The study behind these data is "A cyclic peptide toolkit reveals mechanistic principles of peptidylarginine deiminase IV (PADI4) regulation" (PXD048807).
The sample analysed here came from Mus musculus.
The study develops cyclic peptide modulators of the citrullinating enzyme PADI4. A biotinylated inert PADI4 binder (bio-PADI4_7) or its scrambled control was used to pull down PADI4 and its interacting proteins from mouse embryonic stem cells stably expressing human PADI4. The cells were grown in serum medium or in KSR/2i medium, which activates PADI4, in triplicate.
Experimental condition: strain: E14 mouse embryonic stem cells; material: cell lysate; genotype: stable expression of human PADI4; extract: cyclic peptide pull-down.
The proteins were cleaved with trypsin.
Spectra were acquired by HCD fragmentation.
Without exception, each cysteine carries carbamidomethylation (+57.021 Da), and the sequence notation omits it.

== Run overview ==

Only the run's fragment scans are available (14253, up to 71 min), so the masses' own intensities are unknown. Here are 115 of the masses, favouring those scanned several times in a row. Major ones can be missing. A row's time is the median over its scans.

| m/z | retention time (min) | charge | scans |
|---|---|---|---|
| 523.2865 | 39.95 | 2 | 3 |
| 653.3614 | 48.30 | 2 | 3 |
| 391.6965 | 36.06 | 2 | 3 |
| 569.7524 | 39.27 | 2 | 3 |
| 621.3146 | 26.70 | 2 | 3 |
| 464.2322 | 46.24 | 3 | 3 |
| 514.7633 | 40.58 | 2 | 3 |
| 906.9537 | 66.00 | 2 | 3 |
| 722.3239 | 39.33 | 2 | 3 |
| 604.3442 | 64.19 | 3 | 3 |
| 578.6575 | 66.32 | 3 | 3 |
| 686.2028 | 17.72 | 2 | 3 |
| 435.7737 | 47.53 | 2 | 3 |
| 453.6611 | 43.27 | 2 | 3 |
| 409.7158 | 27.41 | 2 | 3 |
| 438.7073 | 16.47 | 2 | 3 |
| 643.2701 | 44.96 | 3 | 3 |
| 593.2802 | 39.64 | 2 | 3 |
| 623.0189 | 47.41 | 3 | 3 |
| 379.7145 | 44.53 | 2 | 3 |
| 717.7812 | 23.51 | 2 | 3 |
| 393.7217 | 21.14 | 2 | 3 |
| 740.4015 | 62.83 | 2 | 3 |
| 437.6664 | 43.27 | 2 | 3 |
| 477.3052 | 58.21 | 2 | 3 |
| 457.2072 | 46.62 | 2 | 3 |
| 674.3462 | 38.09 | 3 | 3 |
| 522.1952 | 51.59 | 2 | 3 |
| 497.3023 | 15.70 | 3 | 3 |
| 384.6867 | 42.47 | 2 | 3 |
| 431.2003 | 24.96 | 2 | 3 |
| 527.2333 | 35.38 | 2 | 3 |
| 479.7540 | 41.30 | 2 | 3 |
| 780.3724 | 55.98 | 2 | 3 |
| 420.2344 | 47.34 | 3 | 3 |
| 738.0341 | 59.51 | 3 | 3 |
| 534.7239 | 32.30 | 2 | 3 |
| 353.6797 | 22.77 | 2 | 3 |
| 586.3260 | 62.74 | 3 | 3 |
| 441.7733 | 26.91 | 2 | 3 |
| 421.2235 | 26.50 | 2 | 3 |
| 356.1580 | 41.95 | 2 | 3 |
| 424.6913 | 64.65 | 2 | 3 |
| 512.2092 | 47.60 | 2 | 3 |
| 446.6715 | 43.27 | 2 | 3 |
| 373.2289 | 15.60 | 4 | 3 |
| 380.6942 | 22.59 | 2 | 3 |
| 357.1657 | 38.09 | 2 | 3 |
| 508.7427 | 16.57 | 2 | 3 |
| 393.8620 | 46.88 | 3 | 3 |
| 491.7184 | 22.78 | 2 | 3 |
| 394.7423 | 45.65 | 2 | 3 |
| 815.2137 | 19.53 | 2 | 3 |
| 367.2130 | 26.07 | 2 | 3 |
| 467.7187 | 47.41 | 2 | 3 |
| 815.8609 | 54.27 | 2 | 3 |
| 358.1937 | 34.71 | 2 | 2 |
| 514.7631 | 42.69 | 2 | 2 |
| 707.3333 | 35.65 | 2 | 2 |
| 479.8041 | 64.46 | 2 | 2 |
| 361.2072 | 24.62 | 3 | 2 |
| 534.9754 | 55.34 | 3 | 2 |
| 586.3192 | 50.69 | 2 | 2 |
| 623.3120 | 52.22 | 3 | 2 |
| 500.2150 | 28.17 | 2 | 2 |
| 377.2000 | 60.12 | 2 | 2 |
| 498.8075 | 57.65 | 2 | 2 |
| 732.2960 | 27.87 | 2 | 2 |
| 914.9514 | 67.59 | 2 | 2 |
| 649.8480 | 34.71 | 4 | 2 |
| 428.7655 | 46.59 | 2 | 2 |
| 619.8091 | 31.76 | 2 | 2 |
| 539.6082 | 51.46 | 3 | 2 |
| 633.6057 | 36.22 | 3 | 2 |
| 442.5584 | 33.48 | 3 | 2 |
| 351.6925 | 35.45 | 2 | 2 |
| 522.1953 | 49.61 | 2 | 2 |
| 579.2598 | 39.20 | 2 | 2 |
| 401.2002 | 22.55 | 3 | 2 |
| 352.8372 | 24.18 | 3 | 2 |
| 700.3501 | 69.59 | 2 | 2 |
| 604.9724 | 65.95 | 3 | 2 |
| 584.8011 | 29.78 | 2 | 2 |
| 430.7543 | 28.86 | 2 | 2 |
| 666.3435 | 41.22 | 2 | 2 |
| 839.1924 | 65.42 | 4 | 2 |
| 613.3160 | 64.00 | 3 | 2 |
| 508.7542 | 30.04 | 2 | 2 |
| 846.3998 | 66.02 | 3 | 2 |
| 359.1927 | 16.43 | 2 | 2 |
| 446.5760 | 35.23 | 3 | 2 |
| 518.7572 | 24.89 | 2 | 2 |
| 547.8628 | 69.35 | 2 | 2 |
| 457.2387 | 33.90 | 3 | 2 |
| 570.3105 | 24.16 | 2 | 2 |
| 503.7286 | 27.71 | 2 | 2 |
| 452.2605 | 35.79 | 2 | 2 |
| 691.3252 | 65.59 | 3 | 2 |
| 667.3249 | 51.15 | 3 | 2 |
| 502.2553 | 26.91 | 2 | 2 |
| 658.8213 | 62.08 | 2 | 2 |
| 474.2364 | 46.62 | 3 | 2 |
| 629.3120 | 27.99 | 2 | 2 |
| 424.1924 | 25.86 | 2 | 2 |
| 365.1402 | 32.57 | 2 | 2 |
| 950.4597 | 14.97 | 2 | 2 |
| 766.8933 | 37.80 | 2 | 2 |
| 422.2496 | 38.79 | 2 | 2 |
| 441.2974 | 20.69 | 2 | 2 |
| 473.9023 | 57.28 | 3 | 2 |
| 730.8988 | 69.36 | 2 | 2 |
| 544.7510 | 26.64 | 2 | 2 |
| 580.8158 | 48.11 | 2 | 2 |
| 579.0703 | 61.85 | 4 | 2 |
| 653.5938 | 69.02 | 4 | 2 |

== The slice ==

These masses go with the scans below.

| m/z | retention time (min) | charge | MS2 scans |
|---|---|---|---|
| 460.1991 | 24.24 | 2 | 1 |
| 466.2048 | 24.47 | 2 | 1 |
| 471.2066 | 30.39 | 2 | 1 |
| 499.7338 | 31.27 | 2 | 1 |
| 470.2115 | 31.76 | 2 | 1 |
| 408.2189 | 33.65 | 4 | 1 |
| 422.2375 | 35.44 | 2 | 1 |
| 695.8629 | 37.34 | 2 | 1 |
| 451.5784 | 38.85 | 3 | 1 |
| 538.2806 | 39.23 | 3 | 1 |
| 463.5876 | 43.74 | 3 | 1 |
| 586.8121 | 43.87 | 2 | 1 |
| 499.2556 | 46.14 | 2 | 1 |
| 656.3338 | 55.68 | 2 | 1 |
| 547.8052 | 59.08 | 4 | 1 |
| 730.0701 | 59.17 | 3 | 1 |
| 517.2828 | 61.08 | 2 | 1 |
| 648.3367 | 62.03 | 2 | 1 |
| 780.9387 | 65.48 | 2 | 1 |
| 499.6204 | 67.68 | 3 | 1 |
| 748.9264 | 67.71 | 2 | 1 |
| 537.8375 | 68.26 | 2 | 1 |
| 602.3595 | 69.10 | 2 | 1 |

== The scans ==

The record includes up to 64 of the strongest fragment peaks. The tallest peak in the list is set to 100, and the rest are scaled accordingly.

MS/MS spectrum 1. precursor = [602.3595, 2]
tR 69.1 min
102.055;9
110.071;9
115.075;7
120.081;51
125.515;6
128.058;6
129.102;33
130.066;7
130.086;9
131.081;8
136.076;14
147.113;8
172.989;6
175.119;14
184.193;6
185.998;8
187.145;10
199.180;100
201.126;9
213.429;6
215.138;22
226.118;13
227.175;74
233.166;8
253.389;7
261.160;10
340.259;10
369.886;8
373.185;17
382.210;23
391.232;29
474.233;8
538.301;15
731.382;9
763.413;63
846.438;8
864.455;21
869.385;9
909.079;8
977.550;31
What each peak is: {"y(1) +K": 147.113, "y(3) +PF": 391.232, "y(4) +F": 538.301, "y(6) +PQ": 763.413, "y(6)++": 382.210, "y(7) +T": 864.455, "y(8) +L": 977.550, "b(2) +LL": 227.175, "b(3) +L": 340.259, "y(1)-H2O": 129.102, "y(1)-NH3": 130.086, "a(2)": 199.180, "internal LT-CO": 187.145, "internal LT": 215.138, "internal PQ": 226.118, "internal PQF": 373.185, "internal TPQF": 474.233, "imm(F)": 120.081}
Possible peptides: {"LLLTPQFPFK": 0.99}

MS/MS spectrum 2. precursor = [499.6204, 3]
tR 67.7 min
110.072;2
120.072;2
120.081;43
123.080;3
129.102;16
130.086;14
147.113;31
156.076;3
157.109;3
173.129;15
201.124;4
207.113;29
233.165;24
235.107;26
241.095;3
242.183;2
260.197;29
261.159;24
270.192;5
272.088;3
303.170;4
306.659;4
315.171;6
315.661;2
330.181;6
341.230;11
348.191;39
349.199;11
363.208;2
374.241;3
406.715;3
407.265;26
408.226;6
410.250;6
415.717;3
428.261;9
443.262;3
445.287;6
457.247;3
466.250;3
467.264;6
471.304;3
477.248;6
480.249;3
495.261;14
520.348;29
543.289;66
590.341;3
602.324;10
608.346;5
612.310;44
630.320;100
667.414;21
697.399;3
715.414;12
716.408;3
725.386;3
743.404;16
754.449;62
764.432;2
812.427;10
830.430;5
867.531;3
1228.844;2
What each peak is: {"y(1) +K": 147.113, "y(2) +I": 260.197, "y(3) +F": 407.265, "y(4) +L": 520.348, "y(5) +F": 667.414, "y(6) +S": 754.449, "y(7) +L": 867.531, "b(2) +RI": 270.192, "b(3) +A": 341.230, "b(4) +S": 428.261, "b(5) +D": 543.289, "b(6) +S": 630.320, "b(6)++": 315.661, "b(7) +L": 743.404, "b(8) +S": 830.430, "b(8)++": 415.717, "y(1)-H2O": 129.102, "y(1)-NH3": 130.086, "b(4)-H2O": 410.250, "b(6)-H2O": 612.310, "b(6)-H2O++": 306.659, "b(7)-H2O": 725.386, "b(8)-H2O": 812.427, "b(8)-H2O++": 406.715, "b(9)-H2O++": 480.249, "a(6)": 602.324, "a(7)": 715.414, "internal SL-CO": 173.129, "internal SL": 201.124, "internal SF-CO": 207.113, "internal FL-CO": 233.165, "internal SF": 235.107, "internal FL": 261.159, "internal LSF-H2O": 330.181, "internal LSF": 348.191, "internal LFI": 374.241, "internal FLF": 408.226, "internal SFLF": 495.261, "imm(F)": 120.081}
Possible peptides: {"RIASDSLSFLFIK": 0.99}

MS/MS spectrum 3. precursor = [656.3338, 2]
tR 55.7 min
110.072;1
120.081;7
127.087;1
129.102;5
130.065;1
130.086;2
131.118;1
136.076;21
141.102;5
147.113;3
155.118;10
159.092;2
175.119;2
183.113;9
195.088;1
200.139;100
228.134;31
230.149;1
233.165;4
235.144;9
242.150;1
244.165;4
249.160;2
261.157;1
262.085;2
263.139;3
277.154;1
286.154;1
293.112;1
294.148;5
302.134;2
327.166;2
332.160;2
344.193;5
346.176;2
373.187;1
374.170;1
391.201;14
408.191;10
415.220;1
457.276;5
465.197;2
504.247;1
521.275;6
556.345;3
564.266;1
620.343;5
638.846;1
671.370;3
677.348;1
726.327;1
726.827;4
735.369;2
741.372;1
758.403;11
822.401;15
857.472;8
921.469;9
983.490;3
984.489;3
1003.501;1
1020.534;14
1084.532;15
What each peak is: {"y(1) +K": 147.113, "y(2) +M(ox)": 294.148, "y(3) +N": 408.191, "y(4) +L": 521.275, "y(5) +V": 620.343, "y(6) +D": 735.369, "y(7) +S": 822.401, "y(8) +V": 921.469, "y(9) +Y": 1084.532, "b(2) +NI": 228.134, "b(3) +Y": 391.201, "y(1)-H2O": 129.102, "y(1)-NH3": 130.086, "y(2)-CH4SO": 230.149, "y(3)-CH4SO": 344.193, "y(4)-CH4SO": 457.276, "y(4)-NH3": 504.247, "y(5)-CH4SO": 556.345, "y(6)-CH4SO": 671.370, "y(7)-CH4SO": 758.403, "y(8)-CH4SO": 857.472, "y(9)-CH4SO": 1020.534, "b(3)-H2O": 373.187, "b(3)-NH3": 374.170, "a(2)": 200.139, "internal YV-CO": 235.144, "internal IY-CO": 249.160, "internal NM(ox)": 262.085, "internal YV": 263.139, "internal IY": 277.154, "internal VSD": 302.134, "internal SDVL": 415.220, "internal YVSD": 465.197, "imm(Y)": 136.076}
Possible peptides: {"NIYVSDVLNM(ox)K": 0.99}

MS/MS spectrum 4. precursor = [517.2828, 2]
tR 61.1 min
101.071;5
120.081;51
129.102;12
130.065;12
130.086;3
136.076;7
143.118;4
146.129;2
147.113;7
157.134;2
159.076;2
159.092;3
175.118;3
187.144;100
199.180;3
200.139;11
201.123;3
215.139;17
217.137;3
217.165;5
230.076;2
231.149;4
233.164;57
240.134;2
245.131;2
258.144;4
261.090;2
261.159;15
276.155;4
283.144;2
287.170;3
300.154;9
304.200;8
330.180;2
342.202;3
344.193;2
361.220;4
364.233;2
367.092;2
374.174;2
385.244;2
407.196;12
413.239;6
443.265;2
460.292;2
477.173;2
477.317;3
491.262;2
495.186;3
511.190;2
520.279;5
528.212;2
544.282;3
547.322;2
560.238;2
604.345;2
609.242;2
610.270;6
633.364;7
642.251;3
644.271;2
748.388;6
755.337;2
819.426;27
What each peak is: {"y(1) +K": 147.113, "y(2) +E": 276.155, "y(3) +M": 407.196, "y(4) +I": 520.279, "y(5) +I": 633.364, "y(6) +D": 748.388, "y(7) +A": 819.426, "b(2) +TL": 215.139, "y(1)-H2O": 129.102, "y(1)-NH3": 130.086, "y(2)-H2O": 258.144, "a(2)": 187.144, "internal LAD": 300.154, "internal DII": 342.202, "internal IME": 374.174, "internal LADI": 413.239}
Possible peptides: {"TLADIIMEK": 0.99}

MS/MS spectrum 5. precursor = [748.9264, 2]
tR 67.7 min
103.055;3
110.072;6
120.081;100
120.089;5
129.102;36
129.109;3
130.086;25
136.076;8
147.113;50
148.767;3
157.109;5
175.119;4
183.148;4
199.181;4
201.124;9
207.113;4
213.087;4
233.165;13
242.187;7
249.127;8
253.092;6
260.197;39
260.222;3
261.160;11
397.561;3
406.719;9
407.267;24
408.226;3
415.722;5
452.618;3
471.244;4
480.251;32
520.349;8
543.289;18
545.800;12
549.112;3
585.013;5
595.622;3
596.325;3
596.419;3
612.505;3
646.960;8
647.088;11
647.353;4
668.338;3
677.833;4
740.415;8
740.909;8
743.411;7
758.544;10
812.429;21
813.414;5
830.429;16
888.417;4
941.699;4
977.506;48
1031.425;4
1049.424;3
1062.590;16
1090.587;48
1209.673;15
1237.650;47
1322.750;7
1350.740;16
Same neutral mass as scan 2, at another charge and at about the same time. Recurring here: that scan's b(5), b(7), b(8), b(8)++, y(1), y(2), y(3) and y(4).
What each peak is: {"y(1) +K": 147.113, "y(2) +I": 260.197, "y(3) +F": 407.267, "y(4) +L": 520.349, "b(5)": 543.289, "b(7) +SL": 743.411, "b(8) +S": 830.429, "b(8)++": 415.722, "b(9) +F": 977.506, "b(10) +L": 1090.587, "b(10)++": 545.800, "b(11) +F": 1237.650, "b(12) +I": 1350.740, "y(1)-H2O": 129.102, "y(1)-NH3": 130.086, "y(2)-H2O": 242.187, "b(8)-H2O": 812.429, "b(8)-NH3": 813.414, "b(8)-H2O++": 406.719, "b(9)-H2O++": 480.251, "a(10)": 1062.590, "a(12)": 1322.750, "precursor-NH3++": 740.415, "internal SL": 201.124, "internal FL-CO": 233.165, "internal FL": 261.160, "internal FLF": 408.226, "imm(F)": 120.081}
Possible peptides: {"RIASDSLSFLFIK": 0.99}

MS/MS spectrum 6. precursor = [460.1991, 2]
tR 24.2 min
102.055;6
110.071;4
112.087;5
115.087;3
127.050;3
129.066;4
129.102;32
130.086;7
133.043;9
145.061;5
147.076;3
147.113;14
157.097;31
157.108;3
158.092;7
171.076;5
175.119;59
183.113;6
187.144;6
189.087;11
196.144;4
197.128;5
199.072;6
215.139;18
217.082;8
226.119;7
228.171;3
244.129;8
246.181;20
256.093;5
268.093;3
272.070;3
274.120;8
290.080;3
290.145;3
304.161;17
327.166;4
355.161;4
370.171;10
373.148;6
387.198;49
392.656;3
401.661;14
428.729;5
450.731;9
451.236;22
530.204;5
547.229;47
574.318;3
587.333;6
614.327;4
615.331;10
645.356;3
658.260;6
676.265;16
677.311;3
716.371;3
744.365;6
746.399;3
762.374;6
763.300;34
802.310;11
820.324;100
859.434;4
What each peak is: {"y(1) +R": 175.119, "y(2) +D": 290.145, "y(3) +P": 387.198, "y(4) +C": 547.229, "y(4)++": 274.120, "y(5) +E": 676.265, "y(6) +S": 763.300, "y(7) +G": 820.324, "b(2) +VG": 157.097, "b(3) +S": 244.129, "y(1)-H2O": 157.108, "y(1)-NH3": 158.092, "y(3)-NH3": 370.171, "y(4)-NH3": 530.204, "y(5)-H2O": 658.260, "y(6)-H2O++": 373.148, "y(7)-H2O": 802.310, "y(7)-H2O++": 401.661, "b(3)-H2O": 226.119, "b(4)-H2O": 355.161, "a(2)": 129.102, "internal GS-H2O": 127.050, "internal GS": 145.061, "internal SE-CO": 189.087, "internal SE-H2O": 199.072, "internal SE": 217.082, "internal EC-H2O": 272.070, "internal EC": 290.080, "imm(E)": 102.055, "imm(R-NH3)": 112.087, "imm(C(cam))": 133.043}
Possible peptides: {"VGSECPDR": 0.99}

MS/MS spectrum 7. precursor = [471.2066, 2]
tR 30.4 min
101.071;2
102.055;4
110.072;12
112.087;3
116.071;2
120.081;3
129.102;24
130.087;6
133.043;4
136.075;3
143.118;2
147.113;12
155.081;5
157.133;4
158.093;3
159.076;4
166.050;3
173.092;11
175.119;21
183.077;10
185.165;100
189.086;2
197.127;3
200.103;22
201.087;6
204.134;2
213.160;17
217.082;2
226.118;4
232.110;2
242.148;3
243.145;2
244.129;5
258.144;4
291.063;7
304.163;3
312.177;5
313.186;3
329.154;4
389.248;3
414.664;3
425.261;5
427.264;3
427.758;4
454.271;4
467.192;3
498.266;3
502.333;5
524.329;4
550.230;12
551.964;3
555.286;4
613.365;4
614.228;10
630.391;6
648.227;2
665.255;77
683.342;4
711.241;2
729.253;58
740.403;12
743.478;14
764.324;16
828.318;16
What each peak is: {"y(1) +R": 175.119, "y(2) +E": 304.163, "y(3) +M(diox)": 467.192, "y(4) +M(ox)": 614.228, "y(5) +D": 729.253, "y(6) +V": 828.318, "y(6)++": 414.664, "b(2) +LV": 213.160, "y(1)-NH3": 158.093, "y(4)-CH4SO": 550.230, "y(5)-CH4SO": 665.255, "y(5)-H2O": 711.241, "y(6)-CH4SO": 764.324, "a(2)": 185.165, "imm(E)": 102.055, "imm(R-NH3)": 112.087}
Possible peptides: {"LVDM(ox)M(diox)ER": 0.90}

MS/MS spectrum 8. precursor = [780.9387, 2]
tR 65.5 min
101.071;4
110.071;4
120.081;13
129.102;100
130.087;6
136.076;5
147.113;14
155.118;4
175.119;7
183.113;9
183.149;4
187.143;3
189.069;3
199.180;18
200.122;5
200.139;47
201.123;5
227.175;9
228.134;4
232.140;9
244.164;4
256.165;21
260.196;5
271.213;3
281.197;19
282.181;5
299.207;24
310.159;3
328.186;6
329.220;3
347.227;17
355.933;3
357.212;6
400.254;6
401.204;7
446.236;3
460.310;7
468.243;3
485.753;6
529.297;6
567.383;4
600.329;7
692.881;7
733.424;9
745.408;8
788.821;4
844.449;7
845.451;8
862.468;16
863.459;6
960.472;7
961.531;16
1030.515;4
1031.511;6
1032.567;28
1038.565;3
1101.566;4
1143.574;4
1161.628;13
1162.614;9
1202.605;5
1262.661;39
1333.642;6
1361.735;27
What each peak is: {"y(1) +K": 147.113, "y(2) +L": 260.196, "y(3) +S": 347.227, "y(4) +L": 460.310, "y(6) +CL": 733.424, "y(7) +E": 862.468, "y(8) +V": 961.531, "y(9) +A": 1032.567, "y(10) +E": 1161.628, "y(11) +T": 1262.661, "y(12) +V": 1361.735, "y(13)++ +K": 745.408, "b(2) +AK": 200.139, "b(3) +V": 299.207, "b(4) +T": 400.254, "b(5) +E": 529.297, "b(6) +A": 600.329, "b(10)": 1101.566, "y(1)-H2O": 129.102, "y(1)-NH3": 130.087, "y(3)-H2O": 329.220, "y(7)-H2O": 844.449, "y(7)-NH3": 845.451, "b(2)-NH3": 183.113, "b(3)-H2O": 281.197, "b(3)-NH3": 282.181, "a(3)": 271.213, "internal LL-CO": 199.180, "internal VT": 201.123, "internal LL": 227.175, "internal VTEA": 401.204}
Possible peptides: {"AKVTEAVECLLSLK": 0.99}

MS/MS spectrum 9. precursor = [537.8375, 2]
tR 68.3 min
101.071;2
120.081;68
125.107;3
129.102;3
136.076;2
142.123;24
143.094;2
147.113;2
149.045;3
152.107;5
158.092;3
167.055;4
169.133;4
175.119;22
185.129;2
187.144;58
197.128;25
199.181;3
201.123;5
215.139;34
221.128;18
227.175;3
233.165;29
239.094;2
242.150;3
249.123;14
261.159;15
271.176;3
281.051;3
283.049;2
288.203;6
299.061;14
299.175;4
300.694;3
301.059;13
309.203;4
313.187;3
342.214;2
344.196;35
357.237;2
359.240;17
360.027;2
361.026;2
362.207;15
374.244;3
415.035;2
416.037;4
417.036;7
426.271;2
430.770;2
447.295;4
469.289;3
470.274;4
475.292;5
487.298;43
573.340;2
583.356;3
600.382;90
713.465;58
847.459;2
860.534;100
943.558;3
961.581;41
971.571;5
What each peak is: {"y(1) +R": 175.119, "y(2) +I": 288.203, "y(3) +A": 359.240, "y(4) +Q": 487.298, "y(5) +L": 600.382, "y(5)++": 300.694, "y(6) +L": 713.465, "y(6)++": 357.237, "y(7) +F": 860.534, "y(7)++": 430.770, "y(8) +T": 961.581, "b(2) +IT": 215.139, "b(3) +F": 362.207, "b(4) +L": 475.292, "y(1)-NH3": 158.092, "y(2)-NH3": 271.176, "y(3)-NH3": 342.214, "y(4)-H2O": 469.289, "y(4)-NH3": 470.274, "y(5)-NH3": 583.356, "b(2)-H2O": 197.128, "b(3)-H2O": 344.196, "a(2)": 187.144, "a(4)": 447.295, "internal AI": 185.129, "internal LL-CO": 199.181, "internal TF-CO": 221.128, "internal LL": 227.175, "internal FL-CO": 233.165, "internal LQ": 242.150, "internal TF": 249.123, "internal FL": 261.159, "internal LQA": 313.187, "internal FLL": 374.244, "internal LLQA": 426.271, "imm(Q)": 101.071, "imm(F)": 120.081}
Possible peptides: {"ITFLLQAIR": 0.99}

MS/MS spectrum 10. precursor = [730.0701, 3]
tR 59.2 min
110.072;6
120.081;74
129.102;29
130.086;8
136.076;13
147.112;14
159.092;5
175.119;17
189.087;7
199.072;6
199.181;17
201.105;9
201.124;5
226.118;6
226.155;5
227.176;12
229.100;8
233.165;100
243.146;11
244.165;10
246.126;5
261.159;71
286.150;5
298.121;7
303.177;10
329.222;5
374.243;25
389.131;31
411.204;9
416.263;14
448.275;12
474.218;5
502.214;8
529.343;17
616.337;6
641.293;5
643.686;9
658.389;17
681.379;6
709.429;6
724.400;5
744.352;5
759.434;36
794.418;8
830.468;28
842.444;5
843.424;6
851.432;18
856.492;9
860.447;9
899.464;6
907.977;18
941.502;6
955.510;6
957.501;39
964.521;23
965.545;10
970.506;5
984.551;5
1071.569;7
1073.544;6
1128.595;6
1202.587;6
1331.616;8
What each peak is: {"y(1) +R": 175.119, "y(2) +Q": 303.177, "y(3) +L": 416.263, "y(4) +I": 529.343, "y(5) +E": 658.389, "y(6) +T": 759.434, "y(7) +A": 830.468, "y(9) +DQ": 1073.544, "y(10) +E": 1202.587, "y(13)++ +KKE": 794.418, "y(14)++ +N": 851.432, "y(15)++ +I": 907.977, "y(16)++ +L": 964.521, "b(2) +FL": 261.159, "b(3) +L": 374.243, "y(2)-NH3": 286.150, "y(8)-NH3": 941.502, "y(14)-H2O++": 842.444, "y(15)-NH3++": 899.464, "y(16)-H2O++": 955.510, "b(2)-H2O": 243.146, "a(2)": 233.165, "precursor-NH3+++": 724.400, "internal LL-CO": 199.181, "internal LL": 227.176, "internal KEED": 502.214, "imm(F)": 120.081}
Possible peptides: {"FLLINKKEEDQATEILQR": 0.99}

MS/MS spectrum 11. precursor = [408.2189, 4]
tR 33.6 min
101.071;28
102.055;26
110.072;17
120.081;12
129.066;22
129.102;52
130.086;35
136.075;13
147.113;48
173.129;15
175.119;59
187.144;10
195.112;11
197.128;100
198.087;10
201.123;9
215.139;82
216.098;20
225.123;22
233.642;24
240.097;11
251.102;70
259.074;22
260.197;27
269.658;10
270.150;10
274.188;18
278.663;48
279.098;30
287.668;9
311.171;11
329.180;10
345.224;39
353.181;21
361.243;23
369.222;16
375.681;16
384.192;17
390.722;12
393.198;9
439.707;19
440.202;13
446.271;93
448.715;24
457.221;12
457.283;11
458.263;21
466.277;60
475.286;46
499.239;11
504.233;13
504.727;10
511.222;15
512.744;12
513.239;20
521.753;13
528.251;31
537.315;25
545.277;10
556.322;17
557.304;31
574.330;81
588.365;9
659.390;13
What each peak is: {"y(1) +K": 147.113, "y(2) +L": 260.197, "y(3) +T": 361.243, "y(4) +N": 475.286, "y(5) +L": 588.365, "b(4)": 528.251, "b(6)++ +KE": 393.198, "b(7)++ +Q": 457.221, "b(8)++ +E": 521.753, "y(1)-H2O": 129.102, "y(1)-NH3": 130.086, "y(4)-H2O": 457.283, "y(4)-NH3": 458.263, "b(4)-NH3": 511.222, "b(6)-H2O++": 384.192, "b(7)-NH3++": 448.715, "b(8)-H2O++": 512.744, "b(8)-NH3++": 513.239, "a(1)": 101.071, "internal LNT-H2O": 311.171, "internal LNT": 329.180, "imm(E)": 102.055}
Possible peptides: {"QRNEKEQELNTLK": 0.99}

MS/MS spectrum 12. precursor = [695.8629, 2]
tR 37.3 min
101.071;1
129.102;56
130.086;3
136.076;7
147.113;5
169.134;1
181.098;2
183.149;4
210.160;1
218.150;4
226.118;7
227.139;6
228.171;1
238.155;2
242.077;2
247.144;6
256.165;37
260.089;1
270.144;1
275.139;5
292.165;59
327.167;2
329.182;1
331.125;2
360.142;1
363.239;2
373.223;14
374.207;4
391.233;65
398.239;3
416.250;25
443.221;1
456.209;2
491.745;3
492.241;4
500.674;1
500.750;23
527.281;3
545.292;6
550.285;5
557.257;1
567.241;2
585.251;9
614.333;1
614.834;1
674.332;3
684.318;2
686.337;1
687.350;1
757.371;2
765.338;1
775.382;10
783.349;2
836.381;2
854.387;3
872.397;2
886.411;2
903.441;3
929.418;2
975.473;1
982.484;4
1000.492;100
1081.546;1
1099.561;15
What each peak is: {"y(1) +K": 147.113, "y(2) +A": 218.150, "y(4) +PT": 416.250, "y(5) +E": 545.292, "y(6) +E": 674.332, "y(7) +T": 775.382, "y(8) +Q": 903.441, "y(9) +P": 1000.492, "y(9)++": 500.750, "y(10) +V": 1099.561, "y(10)++": 550.285, "y(11)++ +K": 614.333, "b(2) +YK": 292.165, "b(3) +V": 391.233, "b(8)": 975.473, "y(1)-H2O": 129.102, "y(1)-NH3": 130.086, "y(4)-H2O": 398.239, "y(5)-H2O": 527.281, "y(7)-H2O": 757.371, "y(8)-NH3": 886.411, "y(8)-H2O++": 443.221, "y(9)-H2O": 982.484, "y(9)-H2O++": 491.745, "y(9)-NH3++": 492.241, "y(10)-H2O": 1081.546, "b(2)-NH3": 275.139, "b(3)-H2O": 373.223, "b(3)-NH3": 374.207, "a(3)": 363.239, "precursor-NH3++": 687.350, "internal PQ": 226.118, "internal KV": 228.171, "internal PTA": 270.144, "internal PQT": 327.167, "internal TEE": 360.142, "internal PQTE": 456.209, "internal PQTEE": 585.251, "imm(Q)": 101.071, "imm(Y)": 136.076, "y(11)++ 13C": 614.834}
Possible peptides: {"YKVPQTEEPTAK": 0.99}

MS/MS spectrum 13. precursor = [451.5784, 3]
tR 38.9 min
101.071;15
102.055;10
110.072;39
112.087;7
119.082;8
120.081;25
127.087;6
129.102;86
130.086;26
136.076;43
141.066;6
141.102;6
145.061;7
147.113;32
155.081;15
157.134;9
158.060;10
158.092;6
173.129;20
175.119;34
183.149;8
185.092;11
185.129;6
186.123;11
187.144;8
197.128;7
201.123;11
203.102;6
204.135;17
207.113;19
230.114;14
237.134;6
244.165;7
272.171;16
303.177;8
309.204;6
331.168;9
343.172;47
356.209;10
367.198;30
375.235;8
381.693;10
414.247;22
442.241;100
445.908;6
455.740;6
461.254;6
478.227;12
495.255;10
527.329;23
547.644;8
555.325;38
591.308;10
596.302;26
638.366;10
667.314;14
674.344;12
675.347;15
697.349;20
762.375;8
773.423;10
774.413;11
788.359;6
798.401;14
What each peak is: {"y(1) +K": 147.113, "y(2) +G": 204.135, "y(3) +Y": 367.198, "y(4) +Q": 495.255, "y(5) +T": 596.302, "y(6) +T": 697.349, "y(7) +T": 798.401, "b(3) +RGE": 343.172, "b(4) +V": 442.241, "b(5) +L": 555.325, "y(1)-H2O": 129.102, "y(1)-NH3": 130.086, "y(2)-H2O": 186.123, "y(4)-NH3": 478.227, "b(6)-H2O": 638.366, "a(4)": 414.247, "a(5)": 527.329, "internal TT-H2O": 185.092, "internal TT": 203.102, "internal TQ": 230.114, "imm(Q)": 101.071, "imm(E)": 102.055, "imm(R-NH3)": 112.087, "imm(Y)": 136.076}
Possible peptides: {"RGEVLTTTQYGK": 0.99}

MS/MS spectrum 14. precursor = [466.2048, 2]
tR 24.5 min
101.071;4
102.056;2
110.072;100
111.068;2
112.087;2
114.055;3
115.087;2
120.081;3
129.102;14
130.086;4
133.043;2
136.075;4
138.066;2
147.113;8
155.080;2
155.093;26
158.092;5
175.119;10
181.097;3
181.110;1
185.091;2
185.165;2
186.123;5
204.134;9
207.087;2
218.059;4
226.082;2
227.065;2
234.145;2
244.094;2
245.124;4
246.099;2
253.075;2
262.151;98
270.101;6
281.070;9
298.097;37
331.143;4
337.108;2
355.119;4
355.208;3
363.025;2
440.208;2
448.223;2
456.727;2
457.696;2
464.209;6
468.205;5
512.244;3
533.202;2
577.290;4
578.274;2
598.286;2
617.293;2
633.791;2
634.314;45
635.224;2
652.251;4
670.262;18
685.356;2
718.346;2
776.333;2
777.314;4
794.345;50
What each peak is: {"y(1) +R": 175.119, "y(2) +S": 262.151, "y(4) +SD": 464.209, "y(5) +L": 577.290, "y(6) +G": 634.314, "y(7) +C": 794.345, "b(2) +HC": 298.097, "b(3) +G": 355.119, "b(4) +L": 468.205, "b(6) +SD": 670.262, "y(1)-NH3": 158.092, "y(2)-NH3": 245.124, "y(6)-NH3": 617.293, "y(7)-H2O": 776.333, "y(7)-NH3": 777.314, "b(3)-H2O": 337.108, "b(6)-H2O": 652.251, "a(2)": 270.101, "a(4)": 440.208, "precursor-NH3++": 457.696, "internal CG": 218.059, "internal CGL": 331.143, "imm(H)": 110.072, "imm(R-NH3)": 112.087, "imm(C(cam))": 133.043}
Possible peptides: {"HCGLSDSR": 0.99}

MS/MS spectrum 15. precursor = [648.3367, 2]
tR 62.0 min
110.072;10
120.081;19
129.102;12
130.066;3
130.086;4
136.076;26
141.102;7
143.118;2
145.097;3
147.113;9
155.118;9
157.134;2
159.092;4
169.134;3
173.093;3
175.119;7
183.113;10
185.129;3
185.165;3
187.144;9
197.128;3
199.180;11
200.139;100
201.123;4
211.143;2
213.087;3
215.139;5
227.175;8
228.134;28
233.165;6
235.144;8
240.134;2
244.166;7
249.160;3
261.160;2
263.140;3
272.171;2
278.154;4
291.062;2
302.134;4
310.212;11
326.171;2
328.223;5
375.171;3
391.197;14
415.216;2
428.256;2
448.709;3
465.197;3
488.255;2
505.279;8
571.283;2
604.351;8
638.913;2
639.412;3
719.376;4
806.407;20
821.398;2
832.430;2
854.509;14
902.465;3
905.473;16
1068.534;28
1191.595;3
Compared with scan 3, this peptide measures about 15.99 Da lighter. Shared peaks include scan 3's b(2), b(3) and y(1). Moved by the same mass: scan 3's y(2) to 278.154, y(4) to 505.279, y(5) to 604.351, y(6) to 719.376, y(7) to 806.407.
What each peak is: {"y(1) +K": 147.113, "y(2) +M": 278.154, "y(4) +LN": 505.279, "y(5) +V": 604.351, "y(6) +D": 719.376, "y(7) +S": 806.407, "y(8) +V": 905.473, "y(9) +Y": 1068.534, "b(2) +NI": 228.134, "b(3) +Y": 391.197, "y(1)-H2O": 129.102, "y(1)-NH3": 130.086, "y(3)-NH3": 375.171, "y(4)-NH3": 488.255, "a(2)": 200.139, "internal YV-CO": 235.144, "internal YV": 263.140, "internal VSD": 302.134, "internal SDVL": 415.216, "internal YVSD": 465.197, "imm(Y)": 136.076}
Possible peptides: {"NIYVSDVLNMK": 0.99}

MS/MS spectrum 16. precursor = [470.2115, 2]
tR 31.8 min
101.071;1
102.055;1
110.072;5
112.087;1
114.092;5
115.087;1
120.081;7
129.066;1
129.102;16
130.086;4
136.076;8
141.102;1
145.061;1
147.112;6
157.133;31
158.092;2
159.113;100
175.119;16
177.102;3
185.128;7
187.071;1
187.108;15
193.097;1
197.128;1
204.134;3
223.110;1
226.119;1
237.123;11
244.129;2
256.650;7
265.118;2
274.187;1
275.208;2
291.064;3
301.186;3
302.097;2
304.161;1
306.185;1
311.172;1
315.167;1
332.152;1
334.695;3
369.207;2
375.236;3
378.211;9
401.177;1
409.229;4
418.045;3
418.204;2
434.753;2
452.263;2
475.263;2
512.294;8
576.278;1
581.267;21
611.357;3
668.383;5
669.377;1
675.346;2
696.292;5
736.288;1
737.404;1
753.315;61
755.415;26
What each peak is: {"y(1) +R": 175.119, "y(2) +E": 304.161, "y(3) +N": 418.204, "y(4) +Y": 581.267, "y(5) +D": 696.292, "y(6) +G": 753.315, "b(2) +SV": 187.108, "b(3) +G": 244.129, "y(1)-NH3": 158.092, "y(3)-NH3": 401.177, "y(6)-NH3": 736.288, "b(3)-H2O": 226.119, "a(2)": 159.113, "imm(E)": 102.055, "imm(R-NH3)": 112.087, "imm(Y)": 136.076}
Possible peptides: {"SVGDYNER": 0.99}

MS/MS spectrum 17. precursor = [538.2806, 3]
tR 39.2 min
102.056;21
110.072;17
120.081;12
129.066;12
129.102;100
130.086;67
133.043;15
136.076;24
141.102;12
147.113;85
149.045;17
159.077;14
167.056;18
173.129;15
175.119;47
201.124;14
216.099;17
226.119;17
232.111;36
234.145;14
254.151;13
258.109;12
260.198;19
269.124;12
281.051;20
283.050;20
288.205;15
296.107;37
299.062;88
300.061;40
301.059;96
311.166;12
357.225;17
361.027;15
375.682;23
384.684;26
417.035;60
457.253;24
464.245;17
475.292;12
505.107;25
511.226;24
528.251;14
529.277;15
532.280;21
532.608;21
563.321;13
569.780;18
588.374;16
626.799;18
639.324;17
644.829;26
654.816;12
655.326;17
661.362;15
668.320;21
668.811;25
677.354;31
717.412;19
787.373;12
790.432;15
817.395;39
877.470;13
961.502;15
Against scan 11, this peptide measures about 17.03 Da lighter. The peaks in common include scan 11's y(1), y(2), y(4) and y(5). Moved by the same mass, divided by the ion's charge: that scan's b(4) to 511.226, b(6)++ to 384.684.
What each peak is: {"y(1) +K": 147.113, "y(2) +L": 260.198, "y(4) +NT": 475.292, "y(5) +L": 588.374, "y(6) +E": 717.412, "b(4)": 511.226, "b(5) +K": 639.324, "b(6)++ +E": 384.684, "b(9)++ +QEL": 569.780, "b(10)++ +N": 626.799, "y(1)-H2O": 129.102, "y(1)-NH3": 130.086, "b(6)-H2O++": 375.682, "b(11)-H2O++": 668.320, "b(11)-NH3++": 668.811, "precursor-H2O+++": 532.280, "precursor-NH3+++": 532.608, "imm(E)": 102.056}
Possible peptides: {"(pyro)-QRNEKEQELNTLK": 0.99}

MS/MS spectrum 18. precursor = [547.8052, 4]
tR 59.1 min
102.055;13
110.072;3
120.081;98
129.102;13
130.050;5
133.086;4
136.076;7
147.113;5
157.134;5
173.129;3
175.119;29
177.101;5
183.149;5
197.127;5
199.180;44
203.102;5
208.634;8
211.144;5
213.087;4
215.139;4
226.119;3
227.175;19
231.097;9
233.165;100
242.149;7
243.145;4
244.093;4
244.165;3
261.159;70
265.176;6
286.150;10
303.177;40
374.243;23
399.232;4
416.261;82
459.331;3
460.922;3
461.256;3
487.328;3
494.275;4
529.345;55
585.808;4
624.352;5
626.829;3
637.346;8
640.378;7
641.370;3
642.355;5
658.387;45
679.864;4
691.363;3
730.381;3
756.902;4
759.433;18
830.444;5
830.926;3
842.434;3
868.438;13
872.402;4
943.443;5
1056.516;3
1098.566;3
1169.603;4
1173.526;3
The same neutral mass as scan 10, at another charge and at about the same time. The peaks in common include scan 10's b(2), b(3), y(1), y(2), y(3), y(4), y(5) and y(6).
What each peak is: {"y(1) +R": 175.119, "y(2) +Q": 303.177, "y(3) +L": 416.261, "y(3)++": 208.634, "y(4) +I": 529.345, "y(4)++": 265.176, "y(5) +E": 658.387, "y(6) +T": 759.433, "b(2) +FL": 261.159, "b(3) +L": 374.243, "b(4) +I": 487.328, "b(11)++": 679.864, "y(2)-NH3": 286.150, "y(3)-NH3": 399.232, "y(5)-H2O": 640.378, "y(14)-H2O++": 842.434, "b(13)-H2O++": 756.902, "a(2)": 233.165, "a(4)": 459.331, "internal LL-CO": 199.180, "internal TE-CO": 203.102, "internal TE-H2O": 213.087, "internal LL": 227.175, "internal TE": 231.097, "internal LQ": 242.149, "internal NK": 243.145, "internal DQ": 244.093, "imm(E)": 102.055, "imm(F)": 120.081}
Possible peptides: {"FLLINKKEEDQATEILQR": 0.99}

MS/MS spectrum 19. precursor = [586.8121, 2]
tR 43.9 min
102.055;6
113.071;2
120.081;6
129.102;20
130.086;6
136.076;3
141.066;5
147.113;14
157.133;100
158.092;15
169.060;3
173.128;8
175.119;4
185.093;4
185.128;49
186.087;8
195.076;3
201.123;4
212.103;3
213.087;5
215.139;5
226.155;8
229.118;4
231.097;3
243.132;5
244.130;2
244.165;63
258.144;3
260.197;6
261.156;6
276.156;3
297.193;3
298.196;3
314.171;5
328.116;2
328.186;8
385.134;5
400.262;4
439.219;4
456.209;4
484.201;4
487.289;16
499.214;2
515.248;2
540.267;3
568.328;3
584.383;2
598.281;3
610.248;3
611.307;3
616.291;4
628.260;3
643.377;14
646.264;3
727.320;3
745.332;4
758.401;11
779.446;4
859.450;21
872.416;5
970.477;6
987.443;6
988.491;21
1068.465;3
What each peak is: {"y(1) +K": 147.113, "y(2) +P": 244.165, "y(5) +SGV": 487.289, "y(7) +GV": 643.377, "y(8) +D": 758.401, "y(9) +T": 859.450, "y(10) +E": 988.491, "b(2) +AL": 185.128, "b(3) +E": 314.171, "y(1)-H2O": 129.102, "y(1)-NH3": 130.086, "y(2)-H2O": 226.155, "y(10)-H2O": 970.477, "a(2)": 157.133, "internal ET-H2O": 213.087, "internal LE-CO": 215.139, "internal ET": 231.097, "internal LE": 243.132, "internal GVS": 244.130, "imm(E)": 102.055}
Possible peptides: {"ALETDGVSGVPK": 0.99}

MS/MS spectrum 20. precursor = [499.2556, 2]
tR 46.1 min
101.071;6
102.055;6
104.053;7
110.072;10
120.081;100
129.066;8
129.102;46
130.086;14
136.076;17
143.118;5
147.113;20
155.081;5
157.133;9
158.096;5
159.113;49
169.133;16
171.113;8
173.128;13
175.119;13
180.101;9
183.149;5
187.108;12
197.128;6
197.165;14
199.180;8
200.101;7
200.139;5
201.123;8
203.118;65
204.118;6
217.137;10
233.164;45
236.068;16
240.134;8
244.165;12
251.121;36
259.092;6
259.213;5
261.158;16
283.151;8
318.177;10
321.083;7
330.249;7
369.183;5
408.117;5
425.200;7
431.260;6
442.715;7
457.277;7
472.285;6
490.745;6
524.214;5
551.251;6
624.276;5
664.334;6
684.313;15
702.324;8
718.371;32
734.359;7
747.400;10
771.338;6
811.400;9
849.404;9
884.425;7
What each peak is: {"y(1) +K": 147.113, "y(2) +N": 261.158, "y(5) +FM(ox)E": 684.313, "y(7) +SI": 884.425, "y(7)++": 442.715, "b(2) +LS": 201.123, "y(1)-H2O": 129.102, "y(1)-NH3": 130.086, "a(2)": 173.128, "precursor-NH3++": 490.745, "imm(E)": 102.055, "imm(M)": 104.053, "imm(F)": 120.081}
Possible peptides: {"LSIFM(ox)ENK": 0.80, "SVFLEQM(ox)K": 0.05, "something unlisted": 0.15}
More than one peptide fits the precursor and some of the fragments.

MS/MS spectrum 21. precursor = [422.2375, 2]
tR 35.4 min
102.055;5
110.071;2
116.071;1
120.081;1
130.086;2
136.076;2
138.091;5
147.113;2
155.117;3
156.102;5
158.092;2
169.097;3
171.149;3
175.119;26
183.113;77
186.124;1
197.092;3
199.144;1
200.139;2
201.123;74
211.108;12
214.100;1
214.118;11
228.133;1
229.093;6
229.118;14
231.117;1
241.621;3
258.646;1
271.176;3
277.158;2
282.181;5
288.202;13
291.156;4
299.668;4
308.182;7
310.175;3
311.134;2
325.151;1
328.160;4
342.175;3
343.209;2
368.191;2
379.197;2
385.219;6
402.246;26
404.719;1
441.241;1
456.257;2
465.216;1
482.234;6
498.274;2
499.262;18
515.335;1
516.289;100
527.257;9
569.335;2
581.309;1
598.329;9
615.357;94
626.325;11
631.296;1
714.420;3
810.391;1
What each peak is: {"y(1) +R": 175.119, "y(2) +I": 288.202, "y(3) +N": 402.246, "y(4) +N": 516.289, "y(4)++": 258.646, "y(5) +V": 615.357, "y(5)++": 308.182, "y(6) +V": 714.420, "b(2) +EV": 229.118, "y(1)-NH3": 158.092, "y(2)-NH3": 271.176, "y(3)-NH3": 385.219, "y(4)-NH3": 499.262, "y(5)-NH3": 598.329, "y(5)-NH3++": 299.668, "b(2)-H2O": 211.108, "b(3)-H2O": 310.175, "a(1)": 102.055, "a(2)": 201.123, "internal VV-CO": 171.149, "internal VN-CO": 186.124, "internal VV": 199.144, "internal NI-CO": 200.139, "internal VN": 214.118, "internal NI": 228.133, "internal NN": 229.093, "internal VNN": 328.160, "internal NNI": 342.175}
Possible peptides: {"EVVNNIR": 0.90, "DLVNNLR": 0.05}
More than one peptide fits the precursor and some of the fragments.

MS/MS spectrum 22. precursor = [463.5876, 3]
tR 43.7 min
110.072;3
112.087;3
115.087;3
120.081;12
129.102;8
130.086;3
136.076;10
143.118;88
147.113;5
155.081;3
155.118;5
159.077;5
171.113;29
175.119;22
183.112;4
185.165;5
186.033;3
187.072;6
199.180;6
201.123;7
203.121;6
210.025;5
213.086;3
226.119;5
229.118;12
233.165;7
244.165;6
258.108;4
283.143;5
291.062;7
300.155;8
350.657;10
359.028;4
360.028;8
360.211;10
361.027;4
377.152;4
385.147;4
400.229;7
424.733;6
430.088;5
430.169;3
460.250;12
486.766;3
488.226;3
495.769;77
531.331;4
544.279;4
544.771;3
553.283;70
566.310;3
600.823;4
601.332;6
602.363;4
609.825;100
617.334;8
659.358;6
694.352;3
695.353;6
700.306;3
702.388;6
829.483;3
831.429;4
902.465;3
What each peak is: {"y(1) +R": 175.119, "y(4) +SLR": 531.331, "y(6)++ +TS": 360.211, "y(7)++ +E": 424.733, "y(8)++ +A": 460.250, "y(9)++ +A": 495.769, "y(10)++ +D": 553.283, "y(11)++ +I": 609.825, "y(12)++ +V": 659.358, "b(2) +AV": 171.113, "y(6)-NH3": 702.388, "y(7)-NH3": 831.429, "y(8)-NH3": 902.465, "y(9)-H2O++": 486.766, "y(10)-H2O++": 544.279, "y(10)-NH3++": 544.771, "y(11)-H2O++": 600.823, "a(2)": 143.118, "internal DA-CO": 159.077, "internal SL-H2O": 183.112, "internal DA": 187.072, "internal SL": 201.123, "internal ID": 229.118, "internal DAA": 258.108, "internal IDA": 300.155, "imm(R-NH3)": 112.087}
Possible peptides: {"AVIDAAETSSLRR": 0.99}

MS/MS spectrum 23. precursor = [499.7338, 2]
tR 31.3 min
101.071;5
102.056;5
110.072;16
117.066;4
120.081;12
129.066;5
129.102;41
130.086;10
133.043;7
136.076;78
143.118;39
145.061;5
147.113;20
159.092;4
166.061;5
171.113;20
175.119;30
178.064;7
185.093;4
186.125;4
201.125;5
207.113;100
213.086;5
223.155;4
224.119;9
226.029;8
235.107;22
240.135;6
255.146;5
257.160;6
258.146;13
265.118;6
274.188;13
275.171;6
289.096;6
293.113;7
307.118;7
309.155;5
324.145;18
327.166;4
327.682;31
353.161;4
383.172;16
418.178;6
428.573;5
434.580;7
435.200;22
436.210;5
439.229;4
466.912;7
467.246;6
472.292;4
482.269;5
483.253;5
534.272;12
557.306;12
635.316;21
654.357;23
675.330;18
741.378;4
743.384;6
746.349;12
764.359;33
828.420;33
What each peak is: {"y(1) +K": 147.113, "y(2) +Q": 275.171, "y(3) +C": 435.200, "y(4) +V": 534.272, "y(5) +T": 635.316, "y(6) +E": 764.359, "b(2) +AY": 235.107, "y(1)-H2O": 129.102, "y(1)-NH3": 130.086, "y(2)-H2O": 257.160, "y(2)-NH3": 258.146, "y(3)-NH3": 418.178, "y(5)-H2O++": 309.155, "y(6)-H2O": 746.349, "a(2)": 207.113, "internal TV": 201.125, "internal YE-CO": 265.118, "internal CQ": 289.096, "internal YE": 293.113, "imm(Q)": 101.071, "imm(E)": 102.056, "imm(C(cam))": 133.043, "imm(Y)": 136.076}
Possible peptides: {"AYETVCQK": 0.99}

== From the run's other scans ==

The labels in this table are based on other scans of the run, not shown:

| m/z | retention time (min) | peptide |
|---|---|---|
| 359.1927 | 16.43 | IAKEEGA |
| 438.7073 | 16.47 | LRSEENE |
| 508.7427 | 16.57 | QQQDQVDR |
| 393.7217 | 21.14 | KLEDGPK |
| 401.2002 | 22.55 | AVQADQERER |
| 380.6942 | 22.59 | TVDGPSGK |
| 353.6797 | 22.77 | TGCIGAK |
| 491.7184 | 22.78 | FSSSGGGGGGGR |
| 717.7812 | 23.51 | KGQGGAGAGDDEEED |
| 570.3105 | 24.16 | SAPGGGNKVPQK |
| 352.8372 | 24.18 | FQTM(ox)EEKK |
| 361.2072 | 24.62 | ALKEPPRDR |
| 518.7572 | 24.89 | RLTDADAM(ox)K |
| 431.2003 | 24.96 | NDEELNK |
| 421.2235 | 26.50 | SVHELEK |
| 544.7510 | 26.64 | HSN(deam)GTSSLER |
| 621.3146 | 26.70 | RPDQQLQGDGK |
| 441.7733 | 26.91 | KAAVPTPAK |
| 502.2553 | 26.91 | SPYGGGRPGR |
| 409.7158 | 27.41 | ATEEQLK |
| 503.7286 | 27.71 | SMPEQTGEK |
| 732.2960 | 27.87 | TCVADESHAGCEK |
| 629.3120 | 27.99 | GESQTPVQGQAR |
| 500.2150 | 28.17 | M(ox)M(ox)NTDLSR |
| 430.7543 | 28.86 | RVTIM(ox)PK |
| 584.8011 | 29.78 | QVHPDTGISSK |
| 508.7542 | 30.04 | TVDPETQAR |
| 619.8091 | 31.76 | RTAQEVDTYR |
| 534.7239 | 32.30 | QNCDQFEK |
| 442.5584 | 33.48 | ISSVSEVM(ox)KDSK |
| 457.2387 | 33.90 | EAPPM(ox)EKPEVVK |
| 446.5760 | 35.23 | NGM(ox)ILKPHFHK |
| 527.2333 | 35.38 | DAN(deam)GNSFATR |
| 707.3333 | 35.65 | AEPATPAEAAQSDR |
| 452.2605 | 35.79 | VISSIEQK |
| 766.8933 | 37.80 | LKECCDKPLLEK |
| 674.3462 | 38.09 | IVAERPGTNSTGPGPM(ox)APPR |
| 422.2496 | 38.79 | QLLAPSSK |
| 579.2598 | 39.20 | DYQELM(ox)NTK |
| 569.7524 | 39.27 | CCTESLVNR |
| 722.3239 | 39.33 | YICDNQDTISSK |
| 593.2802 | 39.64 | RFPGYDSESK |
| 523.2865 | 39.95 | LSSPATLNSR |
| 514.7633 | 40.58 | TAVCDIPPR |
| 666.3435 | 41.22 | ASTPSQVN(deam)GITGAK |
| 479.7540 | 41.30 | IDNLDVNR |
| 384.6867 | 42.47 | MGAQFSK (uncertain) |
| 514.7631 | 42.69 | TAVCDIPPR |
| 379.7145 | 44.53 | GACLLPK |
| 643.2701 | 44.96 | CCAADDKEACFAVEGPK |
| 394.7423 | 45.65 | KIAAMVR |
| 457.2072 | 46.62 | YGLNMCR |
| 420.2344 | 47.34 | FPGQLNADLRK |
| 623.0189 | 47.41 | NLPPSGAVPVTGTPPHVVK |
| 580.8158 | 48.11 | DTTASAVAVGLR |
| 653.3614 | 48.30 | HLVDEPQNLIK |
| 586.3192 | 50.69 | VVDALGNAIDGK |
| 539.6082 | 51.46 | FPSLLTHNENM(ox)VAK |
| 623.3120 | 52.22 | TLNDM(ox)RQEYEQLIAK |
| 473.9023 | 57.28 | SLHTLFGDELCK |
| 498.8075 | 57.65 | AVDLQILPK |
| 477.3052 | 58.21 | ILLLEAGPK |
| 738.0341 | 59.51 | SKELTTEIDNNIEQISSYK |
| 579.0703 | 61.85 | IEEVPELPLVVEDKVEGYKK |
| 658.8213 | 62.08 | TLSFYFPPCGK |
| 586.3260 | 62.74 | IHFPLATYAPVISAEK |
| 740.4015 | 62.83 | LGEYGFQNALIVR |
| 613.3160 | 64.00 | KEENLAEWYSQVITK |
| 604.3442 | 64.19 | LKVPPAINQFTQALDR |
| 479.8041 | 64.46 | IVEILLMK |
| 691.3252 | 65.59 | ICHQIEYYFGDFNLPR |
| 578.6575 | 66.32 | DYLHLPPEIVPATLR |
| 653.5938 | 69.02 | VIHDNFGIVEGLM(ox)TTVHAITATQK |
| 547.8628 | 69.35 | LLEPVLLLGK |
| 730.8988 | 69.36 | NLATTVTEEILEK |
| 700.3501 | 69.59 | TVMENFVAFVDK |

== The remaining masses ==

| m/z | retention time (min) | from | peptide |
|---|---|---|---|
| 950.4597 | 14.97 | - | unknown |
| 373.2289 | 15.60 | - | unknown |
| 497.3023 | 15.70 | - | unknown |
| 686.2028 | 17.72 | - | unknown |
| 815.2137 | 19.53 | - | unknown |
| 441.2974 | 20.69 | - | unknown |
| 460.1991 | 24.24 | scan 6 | VGSECPDR |
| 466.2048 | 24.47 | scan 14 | HCGLSDSR |
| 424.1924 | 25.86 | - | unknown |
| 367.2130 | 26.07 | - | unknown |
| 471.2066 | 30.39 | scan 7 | LVDM(ox)M(diox)ER |
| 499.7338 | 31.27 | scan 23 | AYETVCQK |
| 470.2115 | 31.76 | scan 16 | SVGDYNER |
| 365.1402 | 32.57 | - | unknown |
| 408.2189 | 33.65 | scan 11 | QRNEKEQELNTLK |
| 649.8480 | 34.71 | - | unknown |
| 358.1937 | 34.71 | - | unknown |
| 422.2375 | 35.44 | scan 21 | EVVNNIR |
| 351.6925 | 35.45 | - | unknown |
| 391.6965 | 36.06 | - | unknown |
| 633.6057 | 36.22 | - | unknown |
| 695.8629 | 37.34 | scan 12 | YKVPQTEEPTAK |
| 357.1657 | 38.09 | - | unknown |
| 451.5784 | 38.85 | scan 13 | RGEVLTTTQYGK |
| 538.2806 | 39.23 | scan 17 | (pyro)-QRNEKEQELNTLK |
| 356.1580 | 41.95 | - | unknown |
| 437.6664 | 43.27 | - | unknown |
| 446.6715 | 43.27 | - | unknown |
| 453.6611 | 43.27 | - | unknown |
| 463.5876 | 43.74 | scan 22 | AVIDAAETSSLRR |
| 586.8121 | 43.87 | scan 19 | ALETDGVSGVPK |
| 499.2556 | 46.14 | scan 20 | LSIFM(ox)ENK (uncertain) |
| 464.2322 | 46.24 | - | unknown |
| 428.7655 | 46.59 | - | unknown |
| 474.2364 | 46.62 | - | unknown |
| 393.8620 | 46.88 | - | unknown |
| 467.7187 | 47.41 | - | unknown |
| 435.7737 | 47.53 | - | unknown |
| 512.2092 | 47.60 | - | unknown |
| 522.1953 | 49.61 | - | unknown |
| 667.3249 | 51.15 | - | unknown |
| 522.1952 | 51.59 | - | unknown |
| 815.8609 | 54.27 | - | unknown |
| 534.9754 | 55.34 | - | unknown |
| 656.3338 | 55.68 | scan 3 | NIYVSDVLNM(ox)K |
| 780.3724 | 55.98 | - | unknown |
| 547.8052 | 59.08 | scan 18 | FLLINKKEEDQATEILQR |
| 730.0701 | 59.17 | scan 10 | FLLINKKEEDQATEILQR |
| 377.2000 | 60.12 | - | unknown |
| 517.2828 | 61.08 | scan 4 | TLADIIMEK |
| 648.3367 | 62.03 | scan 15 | NIYVSDVLNMK |
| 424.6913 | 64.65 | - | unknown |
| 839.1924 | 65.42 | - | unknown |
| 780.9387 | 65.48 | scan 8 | AKVTEAVECLLSLK |
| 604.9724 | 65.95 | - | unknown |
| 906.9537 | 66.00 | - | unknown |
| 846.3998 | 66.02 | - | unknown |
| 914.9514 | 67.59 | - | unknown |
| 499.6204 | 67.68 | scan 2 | RIASDSLSFLFIK |
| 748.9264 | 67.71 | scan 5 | RIASDSLSFLFIK |
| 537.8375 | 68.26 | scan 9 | ITFLLQAIR |
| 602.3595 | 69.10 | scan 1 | LLLTPQFPFK |